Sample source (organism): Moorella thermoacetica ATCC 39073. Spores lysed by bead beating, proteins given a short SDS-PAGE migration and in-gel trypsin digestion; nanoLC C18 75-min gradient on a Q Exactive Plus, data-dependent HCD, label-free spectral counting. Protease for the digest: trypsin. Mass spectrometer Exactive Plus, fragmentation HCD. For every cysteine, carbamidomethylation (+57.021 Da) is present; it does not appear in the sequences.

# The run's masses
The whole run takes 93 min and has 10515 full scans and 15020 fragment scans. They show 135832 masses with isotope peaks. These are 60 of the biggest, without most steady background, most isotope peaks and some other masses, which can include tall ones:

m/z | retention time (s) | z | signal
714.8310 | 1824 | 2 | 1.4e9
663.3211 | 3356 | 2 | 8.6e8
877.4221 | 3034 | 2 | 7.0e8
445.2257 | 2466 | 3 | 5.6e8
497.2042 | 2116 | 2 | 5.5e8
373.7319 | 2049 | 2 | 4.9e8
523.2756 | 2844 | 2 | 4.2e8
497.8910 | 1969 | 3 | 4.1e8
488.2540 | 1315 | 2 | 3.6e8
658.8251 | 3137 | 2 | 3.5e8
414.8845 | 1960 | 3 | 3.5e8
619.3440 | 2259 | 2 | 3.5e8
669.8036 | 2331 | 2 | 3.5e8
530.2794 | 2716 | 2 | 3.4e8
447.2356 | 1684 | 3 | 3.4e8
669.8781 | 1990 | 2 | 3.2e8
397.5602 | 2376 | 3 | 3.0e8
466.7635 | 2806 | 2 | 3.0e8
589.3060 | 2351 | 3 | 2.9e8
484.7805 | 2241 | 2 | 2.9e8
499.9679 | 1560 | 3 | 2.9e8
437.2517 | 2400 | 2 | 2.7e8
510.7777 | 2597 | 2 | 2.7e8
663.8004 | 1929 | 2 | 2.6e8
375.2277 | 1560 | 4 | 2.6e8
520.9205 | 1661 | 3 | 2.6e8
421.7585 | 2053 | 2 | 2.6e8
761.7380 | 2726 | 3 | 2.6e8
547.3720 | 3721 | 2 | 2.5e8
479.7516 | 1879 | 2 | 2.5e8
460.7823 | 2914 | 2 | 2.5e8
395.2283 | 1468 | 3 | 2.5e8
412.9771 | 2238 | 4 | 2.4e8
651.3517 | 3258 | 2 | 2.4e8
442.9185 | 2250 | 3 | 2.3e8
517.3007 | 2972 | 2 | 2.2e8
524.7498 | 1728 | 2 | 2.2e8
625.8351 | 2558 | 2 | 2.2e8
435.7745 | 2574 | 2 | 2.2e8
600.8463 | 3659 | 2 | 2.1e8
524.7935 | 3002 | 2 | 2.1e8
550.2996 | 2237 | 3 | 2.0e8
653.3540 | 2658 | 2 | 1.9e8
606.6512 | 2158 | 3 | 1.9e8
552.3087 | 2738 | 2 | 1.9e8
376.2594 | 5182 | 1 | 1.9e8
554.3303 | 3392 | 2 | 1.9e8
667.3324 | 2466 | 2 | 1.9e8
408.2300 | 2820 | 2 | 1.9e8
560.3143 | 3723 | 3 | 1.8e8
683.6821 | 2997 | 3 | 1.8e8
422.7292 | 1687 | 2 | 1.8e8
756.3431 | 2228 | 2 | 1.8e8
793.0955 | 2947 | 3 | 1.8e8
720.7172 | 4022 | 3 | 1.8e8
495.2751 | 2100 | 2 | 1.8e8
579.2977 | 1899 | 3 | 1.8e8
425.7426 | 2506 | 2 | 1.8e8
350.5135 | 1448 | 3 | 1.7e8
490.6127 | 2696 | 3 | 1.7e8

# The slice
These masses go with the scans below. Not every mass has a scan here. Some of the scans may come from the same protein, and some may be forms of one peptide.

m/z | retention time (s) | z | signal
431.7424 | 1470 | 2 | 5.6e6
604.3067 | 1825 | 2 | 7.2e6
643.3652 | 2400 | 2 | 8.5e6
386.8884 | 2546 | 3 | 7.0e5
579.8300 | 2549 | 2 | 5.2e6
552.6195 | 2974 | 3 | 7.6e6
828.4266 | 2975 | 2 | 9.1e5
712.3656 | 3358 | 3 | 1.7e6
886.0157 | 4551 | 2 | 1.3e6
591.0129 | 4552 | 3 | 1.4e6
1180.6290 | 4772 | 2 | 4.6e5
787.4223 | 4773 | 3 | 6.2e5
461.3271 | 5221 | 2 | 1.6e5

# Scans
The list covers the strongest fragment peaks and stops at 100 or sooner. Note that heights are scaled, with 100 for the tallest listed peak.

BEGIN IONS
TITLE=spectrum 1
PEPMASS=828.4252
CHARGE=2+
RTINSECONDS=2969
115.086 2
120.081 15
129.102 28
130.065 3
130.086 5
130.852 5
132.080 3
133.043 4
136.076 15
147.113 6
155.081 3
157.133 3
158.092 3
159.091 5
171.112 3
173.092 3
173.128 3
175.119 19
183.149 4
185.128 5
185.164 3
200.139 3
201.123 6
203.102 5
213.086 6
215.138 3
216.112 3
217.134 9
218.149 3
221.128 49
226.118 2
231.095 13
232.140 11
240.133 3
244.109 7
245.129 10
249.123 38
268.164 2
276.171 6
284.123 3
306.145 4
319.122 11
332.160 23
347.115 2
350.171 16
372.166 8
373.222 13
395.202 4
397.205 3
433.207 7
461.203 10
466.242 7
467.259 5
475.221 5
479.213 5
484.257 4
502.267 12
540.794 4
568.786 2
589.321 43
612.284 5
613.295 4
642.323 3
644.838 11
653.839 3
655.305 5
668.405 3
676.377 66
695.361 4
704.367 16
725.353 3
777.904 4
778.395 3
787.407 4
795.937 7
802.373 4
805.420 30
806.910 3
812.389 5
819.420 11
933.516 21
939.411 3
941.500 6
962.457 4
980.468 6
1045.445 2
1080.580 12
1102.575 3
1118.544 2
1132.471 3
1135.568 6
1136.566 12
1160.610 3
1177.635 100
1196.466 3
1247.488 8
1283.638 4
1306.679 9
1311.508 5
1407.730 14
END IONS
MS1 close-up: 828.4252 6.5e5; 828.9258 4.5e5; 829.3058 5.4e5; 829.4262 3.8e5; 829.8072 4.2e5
Interpretation: TFTEPFKEPIAYGR
Confidence: secure
Close rivals: n/a
From: FAD dependent oxidoreductase (Moth_2310, Q2RG42)
Ions assigned:
y10	1177.64
y6	676.38
a2	221.13
y10(2+)	589.32
b2	249.12
y7	805.42
b3-H2O	332.16
y8	933.52
y1	175.12
b3	350.17
y12(2+)	704.37
imm. Y	136.08
imm. F	120.08
y12	1407.73
PFK internal	373.22
TE internal	231.10
EPFK internal	502.27
y9	1080.58
y11-H2O(2+)	644.84
y2	232.14
precursor-H2O(2+)	819.42
PF internal	245.13
b4-H2O	461.20
PF-CO internal	217.13
y11	1306.68
y4	466.24
TE-H2O internal	213.09
b8	980.47
FK internal	276.17
b4	479.21
y8(2+)	467.26
TE-CO internal	203.10
IA internal	185.13
FTEP internal	475.22
b8-H2O	962.46
y3	395.20
y13(2+)	777.90
y12-H2O(2+)	695.36
y9(2+)	540.79
y7-H2O	787.41
y10-NH3	1160.61
y11(2+)	653.84
y1-NH3	158.09
IA-CO internal	157.13

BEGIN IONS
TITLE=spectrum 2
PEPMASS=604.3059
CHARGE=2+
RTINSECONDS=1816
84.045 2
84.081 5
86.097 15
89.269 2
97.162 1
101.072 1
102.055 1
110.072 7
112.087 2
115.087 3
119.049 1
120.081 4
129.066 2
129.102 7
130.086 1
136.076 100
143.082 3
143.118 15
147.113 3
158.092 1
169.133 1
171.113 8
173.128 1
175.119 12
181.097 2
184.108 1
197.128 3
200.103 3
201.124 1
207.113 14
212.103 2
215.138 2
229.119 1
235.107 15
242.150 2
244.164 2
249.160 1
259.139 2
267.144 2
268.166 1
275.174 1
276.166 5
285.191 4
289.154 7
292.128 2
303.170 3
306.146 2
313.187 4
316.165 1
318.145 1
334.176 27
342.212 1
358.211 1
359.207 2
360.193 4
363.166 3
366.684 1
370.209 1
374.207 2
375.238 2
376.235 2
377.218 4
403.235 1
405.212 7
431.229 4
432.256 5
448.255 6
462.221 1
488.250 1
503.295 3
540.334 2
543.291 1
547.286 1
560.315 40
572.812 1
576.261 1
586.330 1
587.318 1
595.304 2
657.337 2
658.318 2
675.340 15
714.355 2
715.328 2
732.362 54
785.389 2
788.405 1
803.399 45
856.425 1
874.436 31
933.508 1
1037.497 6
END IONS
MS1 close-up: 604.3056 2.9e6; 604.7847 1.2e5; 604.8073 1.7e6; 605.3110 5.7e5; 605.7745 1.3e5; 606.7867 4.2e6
Interpretation: GLYAAGDGAGVTR
Confidence: secure
Close rivals: n/a
From: FAD dependent oxidoreductase (Moth_2310, Q2RG42)
Ions assigned:
imm. Y	136.08
y8	732.36
y9	803.40
y6	560.32
y10	874.44
b3	334.18
imm. L/I	86.10
YA internal	235.11
a2	143.12
y7	675.34
YA-CO internal	207.11
y1	175.12
b2	171.11
b4	405.21
y11	1037.50
y4	432.26
y2	276.17
a4	377.22
YAAG internal	363.17
AA-CO internal	115.09
AA internal	143.08
y5	503.30
AAG internal	200.10
YAA internal	306.15
y7-NH3	658.32
precursor-H2O(2+)	595.30
y8-H2O	714.36
y2-NH3	259.14
y9-H2O	785.39
AG internal	129.07
imm. R-NH3	112.09
y3	375.24
y7-H2O	657.34
y1-NH3	158.09
y8(2+)	366.68
VT-CO internal	173.13
AG-CO internal	101.07
y10-H2O	856.43
b3-H2O	316.17
VT internal	201.12
y6-NH3	543.29
y3-NH3	358.21

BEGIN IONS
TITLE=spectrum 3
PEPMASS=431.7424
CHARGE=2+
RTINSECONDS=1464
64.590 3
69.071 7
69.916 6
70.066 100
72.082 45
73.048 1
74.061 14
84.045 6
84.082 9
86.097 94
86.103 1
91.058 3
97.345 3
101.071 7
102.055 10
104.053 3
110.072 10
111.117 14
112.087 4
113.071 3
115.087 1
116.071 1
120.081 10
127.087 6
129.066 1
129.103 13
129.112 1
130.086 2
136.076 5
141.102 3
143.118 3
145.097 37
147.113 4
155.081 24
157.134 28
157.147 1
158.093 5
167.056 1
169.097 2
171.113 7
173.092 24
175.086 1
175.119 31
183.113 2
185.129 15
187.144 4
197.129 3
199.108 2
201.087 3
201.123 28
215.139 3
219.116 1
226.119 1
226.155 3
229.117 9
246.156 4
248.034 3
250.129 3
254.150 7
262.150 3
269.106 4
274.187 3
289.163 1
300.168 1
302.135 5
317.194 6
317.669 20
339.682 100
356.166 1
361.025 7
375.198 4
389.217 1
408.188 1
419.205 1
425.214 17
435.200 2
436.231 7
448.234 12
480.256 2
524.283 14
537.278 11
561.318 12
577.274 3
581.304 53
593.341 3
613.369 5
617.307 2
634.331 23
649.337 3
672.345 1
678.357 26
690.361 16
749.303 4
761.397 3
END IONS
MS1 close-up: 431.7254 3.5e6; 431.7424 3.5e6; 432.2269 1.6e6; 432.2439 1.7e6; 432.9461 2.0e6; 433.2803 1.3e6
Interpretation: IAPGVYSR
Confidence: secure
Close rivals: n/a
From: FAD dependent oxidoreductase (Moth_2310, Q2RG42)
Ions assigned:
imm. P	70.07
y6(2+)	339.68
imm. L/I	86.10
y5	581.30
imm. V	72.08
y1	175.12
a2	157.13
y6	678.36
PG internal	155.08
y3	425.21
b2	185.13
y4	524.28
PGV internal	254.15
PG-CO internal	127.09
y1-NH3	158.09
imm. Y	136.08
y7(2+)	375.20
imm. R-NH3	112.09
y2	262.15
AP-CO internal	141.10
AP internal	169.10
APG internal	226.12
y3-NH3	408.19
imm. R	129.11

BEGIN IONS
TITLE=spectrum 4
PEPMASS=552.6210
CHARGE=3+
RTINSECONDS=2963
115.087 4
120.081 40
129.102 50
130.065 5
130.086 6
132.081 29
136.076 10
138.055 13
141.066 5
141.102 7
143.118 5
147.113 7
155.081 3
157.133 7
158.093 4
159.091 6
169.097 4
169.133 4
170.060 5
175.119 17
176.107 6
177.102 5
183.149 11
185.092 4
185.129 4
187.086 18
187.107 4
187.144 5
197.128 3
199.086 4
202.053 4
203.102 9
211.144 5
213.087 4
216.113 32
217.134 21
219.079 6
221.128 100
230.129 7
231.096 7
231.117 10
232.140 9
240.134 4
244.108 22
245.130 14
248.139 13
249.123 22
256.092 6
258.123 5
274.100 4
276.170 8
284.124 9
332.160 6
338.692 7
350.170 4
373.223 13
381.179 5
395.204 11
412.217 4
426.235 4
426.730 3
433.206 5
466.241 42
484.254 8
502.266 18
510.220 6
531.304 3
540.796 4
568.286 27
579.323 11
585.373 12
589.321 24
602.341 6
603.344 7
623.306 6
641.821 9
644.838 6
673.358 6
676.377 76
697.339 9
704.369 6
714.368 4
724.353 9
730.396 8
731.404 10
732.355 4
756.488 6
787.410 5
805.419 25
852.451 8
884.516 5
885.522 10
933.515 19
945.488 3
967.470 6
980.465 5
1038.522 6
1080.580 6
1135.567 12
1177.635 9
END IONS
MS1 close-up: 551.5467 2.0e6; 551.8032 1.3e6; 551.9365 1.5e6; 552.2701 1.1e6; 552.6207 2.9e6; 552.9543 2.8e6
The same neutral mass as scan 1, at another charge and at about the same time. Recurring here: that scan's y6, y7, y8, y9, y9(2+), y10, y10(2+) and y12(2+).
Interpretation: TFTEPFKEPIAYGR
Confidence: secure
Close rivals: n/a
From: FAD dependent oxidoreductase (Moth_2310, Q2RG42)
Ions assigned:
a2	221.13
y6	676.38
y4	466.24
imm. F	120.08
y7	805.42
y10(2+)	589.32
b2	249.12
PF-CO internal	217.13
y8	933.52
EPFK internal	502.27
y1	175.12
PF internal	245.13
PFK internal	373.22
PI-CO internal	183.15
y5	579.32
y3	395.20
imm. Y	136.08
y10	1177.64
y2	232.14
TE-CO internal	203.10
FK internal	276.17
TE internal	231.10
IA-CO internal	157.13
y6(2+)	338.69
y9	1080.58
y12(2+)	704.37
b3-H2O	332.16
y11-H2O(2+)	644.84
PI internal	211.14
y7-H2O	787.41
b8	980.47
y9(2+)	540.80
y1-NH3	158.09
b3	350.17
TE-H2O internal	213.09
IA internal	185.13

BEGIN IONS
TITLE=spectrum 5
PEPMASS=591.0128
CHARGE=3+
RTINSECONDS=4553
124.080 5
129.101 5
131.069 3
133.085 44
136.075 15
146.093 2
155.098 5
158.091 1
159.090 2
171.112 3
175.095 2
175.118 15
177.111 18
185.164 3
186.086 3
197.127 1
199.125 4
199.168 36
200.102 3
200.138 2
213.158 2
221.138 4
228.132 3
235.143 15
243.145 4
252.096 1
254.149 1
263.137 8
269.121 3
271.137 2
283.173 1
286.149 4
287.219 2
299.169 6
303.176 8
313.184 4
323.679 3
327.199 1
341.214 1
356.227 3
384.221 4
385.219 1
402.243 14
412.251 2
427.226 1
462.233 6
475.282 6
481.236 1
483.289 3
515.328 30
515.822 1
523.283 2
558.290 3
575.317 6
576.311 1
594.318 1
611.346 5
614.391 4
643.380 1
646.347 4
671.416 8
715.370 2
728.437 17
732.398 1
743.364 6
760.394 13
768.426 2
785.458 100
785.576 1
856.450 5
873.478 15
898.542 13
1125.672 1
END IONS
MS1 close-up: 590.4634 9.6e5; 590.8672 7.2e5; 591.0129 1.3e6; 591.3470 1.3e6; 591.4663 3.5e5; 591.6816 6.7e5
Interpretation: YVAQLANLLGGGVLVQR
Confidence: secure
Close rivals: n/a
From: FAD dependent oxidoreductase (Moth_2310, Q2RG42)
Ions assigned:
y8	785.46
y4	515.33
y7	728.44
a2	235.14
imm. Y	136.08
y1	175.12
b8	873.48
y3	402.24
y9	898.54
b7	760.39
b2	263.14
y6	671.42
y2	303.18
b7-NH3	743.36
VAQ internal	299.17
b5	575.32
b4	462.23
b8-NH3	856.45
AQLA internal	384.22
y5	614.39
b6	646.35
y2-NH3	286.15
AQL internal	313.18
AQ internal	200.10
b5-NH3	558.29
NL internal	228.13
VL-CO internal	185.16
AN internal	186.09
VA internal	171.11
GGGV internal	271.14
y8-NH3	768.43
VL internal	213.16
NL-CO internal	200.14
VAQL internal	412.25
NLL internal	341.21
y1-NH3	158.09
y3-NH3	385.22
GGVL internal	327.20
y11	1125.67
QLAN internal	427.23
a7	732.40

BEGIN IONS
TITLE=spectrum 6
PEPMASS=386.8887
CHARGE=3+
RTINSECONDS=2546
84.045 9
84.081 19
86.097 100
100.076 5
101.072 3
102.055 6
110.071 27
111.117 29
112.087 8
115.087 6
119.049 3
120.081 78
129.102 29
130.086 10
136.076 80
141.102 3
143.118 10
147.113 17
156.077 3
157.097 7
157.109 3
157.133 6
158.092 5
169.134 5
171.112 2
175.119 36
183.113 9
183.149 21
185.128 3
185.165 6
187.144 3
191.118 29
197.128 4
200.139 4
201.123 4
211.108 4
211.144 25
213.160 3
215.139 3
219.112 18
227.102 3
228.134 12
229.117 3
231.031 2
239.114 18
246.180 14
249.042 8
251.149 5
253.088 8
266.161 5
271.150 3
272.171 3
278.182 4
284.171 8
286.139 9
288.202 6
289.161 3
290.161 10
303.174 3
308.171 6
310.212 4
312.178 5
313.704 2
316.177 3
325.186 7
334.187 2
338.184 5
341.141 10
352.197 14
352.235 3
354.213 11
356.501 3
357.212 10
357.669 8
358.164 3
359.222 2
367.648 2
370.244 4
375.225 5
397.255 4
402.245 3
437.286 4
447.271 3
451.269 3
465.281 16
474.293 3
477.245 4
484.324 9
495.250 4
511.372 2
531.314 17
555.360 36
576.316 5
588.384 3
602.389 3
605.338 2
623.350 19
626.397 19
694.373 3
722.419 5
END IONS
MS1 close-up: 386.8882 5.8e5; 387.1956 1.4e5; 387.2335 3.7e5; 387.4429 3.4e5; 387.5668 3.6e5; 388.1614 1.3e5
Interpretation: HTLLYGVEVK
Confidence: secure
Close rivals: n/a
From: FAD dependent oxidoreductase (Moth_2310, Q2RG42)
Ions assigned:
imm. L/I	86.10
imm. Y	136.08
y1-H2O	129.10
imm. H	110.07
imm. K-NH3	84.08
b2	239.11
y5	531.31
y1	147.11
b4	465.28
b3	352.20
y2	246.18
y3-H2O	357.21
y1-NH3	130.09
GVE internal	286.14
imm. E-H2O	84.05
imm. E	102.06
y3	375.23
y5(2+)	266.16
a4	437.29
y4	474.29
y6	694.37
b4-H2O	447.27
b3-H2O	334.19
Likely interfering peptide: INPLVPELHK, charge 3, m/z 387.23; its peaks: b2 228.13, y2 284.17, b3 325.19, y3 397.26, y5 623.35, y6 722.42

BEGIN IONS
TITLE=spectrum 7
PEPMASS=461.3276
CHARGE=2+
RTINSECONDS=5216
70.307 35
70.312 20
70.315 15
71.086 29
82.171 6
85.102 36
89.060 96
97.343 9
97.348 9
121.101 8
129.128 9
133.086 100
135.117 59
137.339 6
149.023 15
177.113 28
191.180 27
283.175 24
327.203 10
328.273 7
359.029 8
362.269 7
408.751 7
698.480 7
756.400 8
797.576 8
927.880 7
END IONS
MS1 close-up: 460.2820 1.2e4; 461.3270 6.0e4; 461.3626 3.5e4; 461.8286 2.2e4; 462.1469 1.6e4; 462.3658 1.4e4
Interpretation: none found

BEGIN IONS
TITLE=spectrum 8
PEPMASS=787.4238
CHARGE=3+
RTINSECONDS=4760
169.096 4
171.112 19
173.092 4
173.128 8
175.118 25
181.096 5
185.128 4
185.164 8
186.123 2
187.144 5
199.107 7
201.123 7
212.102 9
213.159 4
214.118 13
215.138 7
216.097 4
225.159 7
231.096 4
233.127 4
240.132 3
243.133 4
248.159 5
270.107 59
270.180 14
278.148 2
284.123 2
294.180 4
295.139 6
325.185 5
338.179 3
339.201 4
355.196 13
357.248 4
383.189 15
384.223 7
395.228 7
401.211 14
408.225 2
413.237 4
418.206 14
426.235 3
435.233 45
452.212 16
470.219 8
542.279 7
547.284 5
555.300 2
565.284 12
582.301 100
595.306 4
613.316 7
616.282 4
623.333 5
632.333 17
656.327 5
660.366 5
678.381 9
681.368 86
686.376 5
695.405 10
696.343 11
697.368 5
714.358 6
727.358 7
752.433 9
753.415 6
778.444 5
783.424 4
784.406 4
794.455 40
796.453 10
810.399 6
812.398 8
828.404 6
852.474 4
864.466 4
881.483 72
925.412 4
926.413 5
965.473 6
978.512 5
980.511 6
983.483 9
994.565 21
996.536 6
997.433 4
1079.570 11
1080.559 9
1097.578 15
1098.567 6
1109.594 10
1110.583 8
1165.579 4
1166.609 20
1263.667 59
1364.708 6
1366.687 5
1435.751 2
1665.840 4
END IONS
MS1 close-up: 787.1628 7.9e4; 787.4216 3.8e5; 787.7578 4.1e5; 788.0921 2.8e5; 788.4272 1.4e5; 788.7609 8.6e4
Interpretation: GLVNPTLTEATPGDLSLVFPYR
Confidence: secure
Close rivals: n/a
From: FAD dependent oxidoreductase (Moth_2310, Q2RG42)
Ions assigned:
y4	582.30
y5	681.37
y7	881.48
y11	1263.67
PGD internal	270.11
y3	435.23
y6	794.46
y1	175.12
y8	994.57
y10	1166.61
b2	171.11
y11(2+)	632.33
b11	1097.58
PGDL internal	383.19
y3-NH3	418.21
b3	270.18
VN internal	214.12
b11-H2O	1079.57
y9	1109.59
b7	695.41
b8	796.45
NP internal	212.10
b7-NH3	678.38
b11-NH3	1080.56
LV-CO internal	185.16
PGDLS internal	470.22
LS-CO internal	173.13
LS internal	201.12
PTLTE internal	542.28
TL internal	215.14
PT internal	199.11
b4	384.22
PTLTEA internal	613.32
b10	996.54
y12	1364.71
y18-NH3(2+)	980.51
y11-H2O(2+)	623.33
b8-H2O	778.44
TL-CO internal	187.14
b14	1366.69
b10-H2O	978.51
PT-H2O internal	181.10
TE internal	231.10
AT internal	173.09
LV internal	213.16
y15	1665.84
PTLT internal	413.24
NPTL internal	426.24
y2	338.18
VN-CO internal	186.12
y13	1435.75
y9(2+)	555.30

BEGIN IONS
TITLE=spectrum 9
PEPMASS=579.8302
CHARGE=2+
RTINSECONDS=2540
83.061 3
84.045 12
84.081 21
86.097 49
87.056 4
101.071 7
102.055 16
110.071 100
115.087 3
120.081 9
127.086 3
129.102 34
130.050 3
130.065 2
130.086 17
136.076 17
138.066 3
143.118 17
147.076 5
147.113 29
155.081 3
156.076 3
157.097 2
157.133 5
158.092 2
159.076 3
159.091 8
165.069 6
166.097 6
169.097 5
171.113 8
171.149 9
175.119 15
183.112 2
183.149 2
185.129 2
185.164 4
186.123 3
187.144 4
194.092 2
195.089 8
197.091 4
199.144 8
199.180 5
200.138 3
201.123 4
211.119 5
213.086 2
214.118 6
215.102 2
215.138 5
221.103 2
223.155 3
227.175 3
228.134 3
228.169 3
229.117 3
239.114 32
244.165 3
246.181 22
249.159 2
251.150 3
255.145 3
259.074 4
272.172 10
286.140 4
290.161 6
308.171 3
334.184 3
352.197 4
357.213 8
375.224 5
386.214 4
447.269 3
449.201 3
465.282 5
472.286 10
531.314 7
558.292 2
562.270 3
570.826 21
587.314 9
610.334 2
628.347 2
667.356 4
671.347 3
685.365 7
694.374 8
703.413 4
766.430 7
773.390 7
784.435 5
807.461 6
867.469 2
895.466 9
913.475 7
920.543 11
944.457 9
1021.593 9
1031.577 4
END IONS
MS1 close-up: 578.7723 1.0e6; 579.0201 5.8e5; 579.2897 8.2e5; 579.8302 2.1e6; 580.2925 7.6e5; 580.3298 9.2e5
Same neutral mass as scan 6, at another charge and at about the same time. Recurring here: scan 6's b2, b3, b4, y1, y2, y3, y5 and y6.
Interpretation: HTLLYGVEVK
Confidence: secure
Close rivals: n/a
From: FAD dependent oxidoreductase (Moth_2310, Q2RG42)
Ions assigned:
imm. H	110.07
imm. L/I	86.10
y1-H2O	129.10
b2	239.11
y1	147.11
y2	246.18
imm. K-NH3	84.08
precursor-H2O(2+)	570.83
imm. Y	136.08
y1-NH3	130.09
imm. E	102.06
imm. E-H2O	84.05
y8	920.54
y9	1021.59
b8-H2O	895.47
y6	694.37
y3-H2O	357.21
y5	531.31
b6	685.37
b8	913.48
b7-H2O	766.43
y7	807.46
b7	784.44
a2	211.12
TL internal	215.14
y3	375.22
LL-CO internal	199.18
b4	465.28
b6-H2O	667.36
b3	352.20
TL-CO internal	187.14
VE-CO internal	201.12
GVE internal	286.14
b3-H2O	334.18
YGVE internal	449.20
y2-H2O	228.17
b4-H2O	447.27
LL internal	227.18
VE internal	229.12
b5	628.35
b2-H2O	221.10
GV internal	157.10
b5-H2O	610.33

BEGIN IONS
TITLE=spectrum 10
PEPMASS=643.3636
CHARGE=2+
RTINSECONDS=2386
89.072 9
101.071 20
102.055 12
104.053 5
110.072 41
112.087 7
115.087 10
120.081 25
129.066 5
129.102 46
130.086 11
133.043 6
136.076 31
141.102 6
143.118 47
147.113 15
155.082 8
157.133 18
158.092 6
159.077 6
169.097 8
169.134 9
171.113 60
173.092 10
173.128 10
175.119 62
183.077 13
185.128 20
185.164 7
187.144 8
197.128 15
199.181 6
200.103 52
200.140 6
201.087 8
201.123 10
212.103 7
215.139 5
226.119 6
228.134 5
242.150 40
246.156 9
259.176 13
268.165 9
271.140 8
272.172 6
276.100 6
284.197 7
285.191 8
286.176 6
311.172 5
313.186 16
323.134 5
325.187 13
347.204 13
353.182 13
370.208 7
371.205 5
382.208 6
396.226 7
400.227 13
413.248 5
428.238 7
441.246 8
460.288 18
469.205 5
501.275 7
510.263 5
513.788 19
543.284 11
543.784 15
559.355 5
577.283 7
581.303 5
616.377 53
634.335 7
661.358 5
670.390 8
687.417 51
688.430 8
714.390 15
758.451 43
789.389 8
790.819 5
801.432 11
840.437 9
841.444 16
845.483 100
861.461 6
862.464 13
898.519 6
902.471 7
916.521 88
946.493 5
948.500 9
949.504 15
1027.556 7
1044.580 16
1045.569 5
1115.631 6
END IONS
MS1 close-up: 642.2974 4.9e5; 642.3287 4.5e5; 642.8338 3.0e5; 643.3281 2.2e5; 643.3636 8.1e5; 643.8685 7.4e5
Interpretation: GLAQASAAGVITAR
Confidence: secure
Close rivals: n/a
From: FAD dependent oxidoreductase (Moth_2310, Q2RG42)
Ions assigned:
y9	845.48
y10	916.52
y1	175.12
b2	171.11
y6	616.38
AQ internal	200.10
y7	687.42
a2	143.12
y8	758.45
b3	242.15
LA internal	185.13
imm. Q	101.07
y11-H2O(2+)	513.79
y4	460.29
LA-CO internal	157.13
y11	1044.58
LAQ internal	313.19
IT-H2O internal	197.13
b4-NH3	353.18
y3	347.20
TA internal	173.09
y2	246.16
ITA-H2O internal	268.17
AQA internal	271.14
b5	441.25
TA-H2O internal	155.08
y7-NH3	670.39
IT-CO internal	187.14
imm. R-NH3	112.09
b4	370.21
y11-NH3	1027.56
y1-NH3	158.09
AS internal	159.08
ITA internal	286.18
IT internal	215.14
AGV internal	228.13
y5	559.36
AG internal	129.07
a5	413.25
b7-H2O	581.30
b6-H2O	510.26

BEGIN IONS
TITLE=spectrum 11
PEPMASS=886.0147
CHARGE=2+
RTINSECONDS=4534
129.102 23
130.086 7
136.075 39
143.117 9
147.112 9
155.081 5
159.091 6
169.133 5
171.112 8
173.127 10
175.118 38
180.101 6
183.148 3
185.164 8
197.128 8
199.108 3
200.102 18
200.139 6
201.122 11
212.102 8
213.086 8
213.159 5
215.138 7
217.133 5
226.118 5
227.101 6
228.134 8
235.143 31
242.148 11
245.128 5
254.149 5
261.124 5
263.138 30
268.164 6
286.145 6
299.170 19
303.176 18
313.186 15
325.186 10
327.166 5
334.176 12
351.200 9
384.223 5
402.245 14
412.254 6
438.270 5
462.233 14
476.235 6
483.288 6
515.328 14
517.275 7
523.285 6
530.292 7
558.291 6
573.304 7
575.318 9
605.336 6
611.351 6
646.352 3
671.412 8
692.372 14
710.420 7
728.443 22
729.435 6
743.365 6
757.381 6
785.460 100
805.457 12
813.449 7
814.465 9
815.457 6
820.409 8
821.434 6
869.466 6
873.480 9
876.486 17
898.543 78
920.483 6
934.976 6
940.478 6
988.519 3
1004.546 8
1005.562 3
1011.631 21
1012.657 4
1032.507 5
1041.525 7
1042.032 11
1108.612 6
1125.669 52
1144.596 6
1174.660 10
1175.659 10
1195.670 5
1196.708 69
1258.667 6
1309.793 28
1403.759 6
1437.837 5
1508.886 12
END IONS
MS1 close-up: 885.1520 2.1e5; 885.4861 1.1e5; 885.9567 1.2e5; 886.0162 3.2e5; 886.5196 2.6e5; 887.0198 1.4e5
The same neutral mass as scan 5, in a different charge state and at about the same time. The peaks in common include that scan's y2, y3, y4, y6, y7, y8, y9 and y11.
Interpretation: YVAQLANLLGGGVLVQR
Confidence: secure
Close rivals: n/a
From: FAD dependent oxidoreductase (Moth_2310, Q2RG42)
Ions assigned:
y8	785.46
y9	898.54
y12	1196.71
y11	1125.67
imm. Y	136.08
y1	175.12
a2	235.14
b2	263.14
y13	1309.79
y7	728.44
y10	1011.63
VAQ internal	299.17
AQ internal	200.10
y2	303.18
AQL internal	313.19
y3	402.25
b4	462.23
y4	515.33
b3	334.18
y15	1508.89
QL internal	242.15
b5	575.32
b8	873.48
VA-CO internal	143.12
VA internal	171.11
VL-CO internal	185.16
NL internal	228.13
y6	671.41
VAQL internal	412.25
b5-NH3	558.29
NL-CO internal	200.14
b7-NH3	743.37
VL internal	213.16
AQLA internal	384.22
b2-H2O	245.13
y14	1437.84
b6	646.35

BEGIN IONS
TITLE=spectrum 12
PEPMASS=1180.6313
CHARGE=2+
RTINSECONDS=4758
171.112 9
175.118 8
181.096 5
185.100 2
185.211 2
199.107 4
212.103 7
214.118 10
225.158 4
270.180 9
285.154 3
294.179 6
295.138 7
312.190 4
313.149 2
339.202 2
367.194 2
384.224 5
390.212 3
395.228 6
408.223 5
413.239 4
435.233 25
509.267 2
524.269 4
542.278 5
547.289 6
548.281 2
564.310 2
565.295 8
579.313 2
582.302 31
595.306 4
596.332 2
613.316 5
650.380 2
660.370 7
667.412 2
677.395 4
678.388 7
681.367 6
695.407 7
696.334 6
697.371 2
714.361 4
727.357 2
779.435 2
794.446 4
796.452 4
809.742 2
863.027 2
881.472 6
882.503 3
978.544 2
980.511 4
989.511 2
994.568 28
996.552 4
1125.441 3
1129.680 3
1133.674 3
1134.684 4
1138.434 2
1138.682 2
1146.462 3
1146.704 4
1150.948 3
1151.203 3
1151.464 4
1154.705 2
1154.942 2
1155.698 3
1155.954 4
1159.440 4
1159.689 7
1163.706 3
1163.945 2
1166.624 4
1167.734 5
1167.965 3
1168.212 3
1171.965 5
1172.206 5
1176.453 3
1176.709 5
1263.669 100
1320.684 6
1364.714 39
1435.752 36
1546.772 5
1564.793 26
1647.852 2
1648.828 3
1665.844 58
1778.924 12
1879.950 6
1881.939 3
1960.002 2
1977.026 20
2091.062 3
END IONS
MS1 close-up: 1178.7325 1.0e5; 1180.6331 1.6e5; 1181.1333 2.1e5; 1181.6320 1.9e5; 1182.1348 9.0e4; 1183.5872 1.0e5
Same neutral mass as scan 8, in a different charge state and at about the same time. Recurring here: scan 8's y5, y6, y8, y10, y11, y12, y13 and y15.
Interpretation: GLVNPTLTEATPGDLSLVFPYR
Confidence: secure
Close rivals: n/a
From: FAD dependent oxidoreductase (Moth_2310, Q2RG42)
Ions assigned:
y11	1263.67
y15	1665.84
y12	1364.71
y13	1435.75
y4	582.30
y8	994.57
y14	1564.79
y3	435.23
y18	1977.03
VN internal	214.12
b3	270.18
b2	171.11
b6-NH3	565.30
y1	175.12
b7	695.41
NPT-H2O internal	295.14
NP internal	212.10
PTL-H2O internal	294.18
y5	681.37
PT-H2O internal	181.10
b4	384.22
y14-H2O	1546.77
PTLTE internal	542.28
PTLTEA internal	613.32
y18-NH3(2+)	980.51
y6	794.45
b8	796.45
b7-H2O	677.40
PT internal	199.11
y10	1166.62
PTLT internal	413.24
PTL internal	312.19
y15-NH3	1648.83
y19	2091.06
b6-H2O	564.31
y18-NH3	1960.00
NPT internal	313.15
b8-NH3	779.44
a7	667.41
b4-NH3	367.19

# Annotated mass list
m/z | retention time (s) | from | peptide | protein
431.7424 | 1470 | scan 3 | IAPGVYSR | FAD dependent oxidoreductase (Q2RG42)
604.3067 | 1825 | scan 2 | GLYAAGDGAGVTR | FAD dependent oxidoreductase (Q2RG42)
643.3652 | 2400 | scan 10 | GLAQASAAGVITAR | FAD dependent oxidoreductase (Q2RG42)
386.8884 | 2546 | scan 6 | HTLLYGVEVK | FAD dependent oxidoreductase (Q2RG42)
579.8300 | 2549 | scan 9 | HTLLYGVEVK | FAD dependent oxidoreductase (Q2RG42)
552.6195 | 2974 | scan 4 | TFTEPFKEPIAYGR | FAD dependent oxidoreductase (Q2RG42)
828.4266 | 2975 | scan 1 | TFTEPFKEPIAYGR | FAD dependent oxidoreductase (Q2RG42)
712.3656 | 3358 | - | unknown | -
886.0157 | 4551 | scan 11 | YVAQLANLLGGGVLVQR | FAD dependent oxidoreductase (Q2RG42)
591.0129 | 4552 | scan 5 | YVAQLANLLGGGVLVQR | FAD dependent oxidoreductase (Q2RG42)
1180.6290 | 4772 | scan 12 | GLVNPTLTEATPGDLSLVFPYR | FAD dependent oxidoreductase (Q2RG42)
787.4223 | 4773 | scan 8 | GLVNPTLTEATPGDLSLVFPYR | FAD dependent oxidoreductase (Q2RG42)
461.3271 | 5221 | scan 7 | unknown | -

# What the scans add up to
- Scans 1, 2, 3, 4, 5, 6, 8, 9, 10, 11 and 12: 7 peptides of FAD dependent oxidoreductase (Moth_2310, Q2RG42). These scans cover residues 311-341, 359-380, 395-412 and 430-456 of its 466 residues.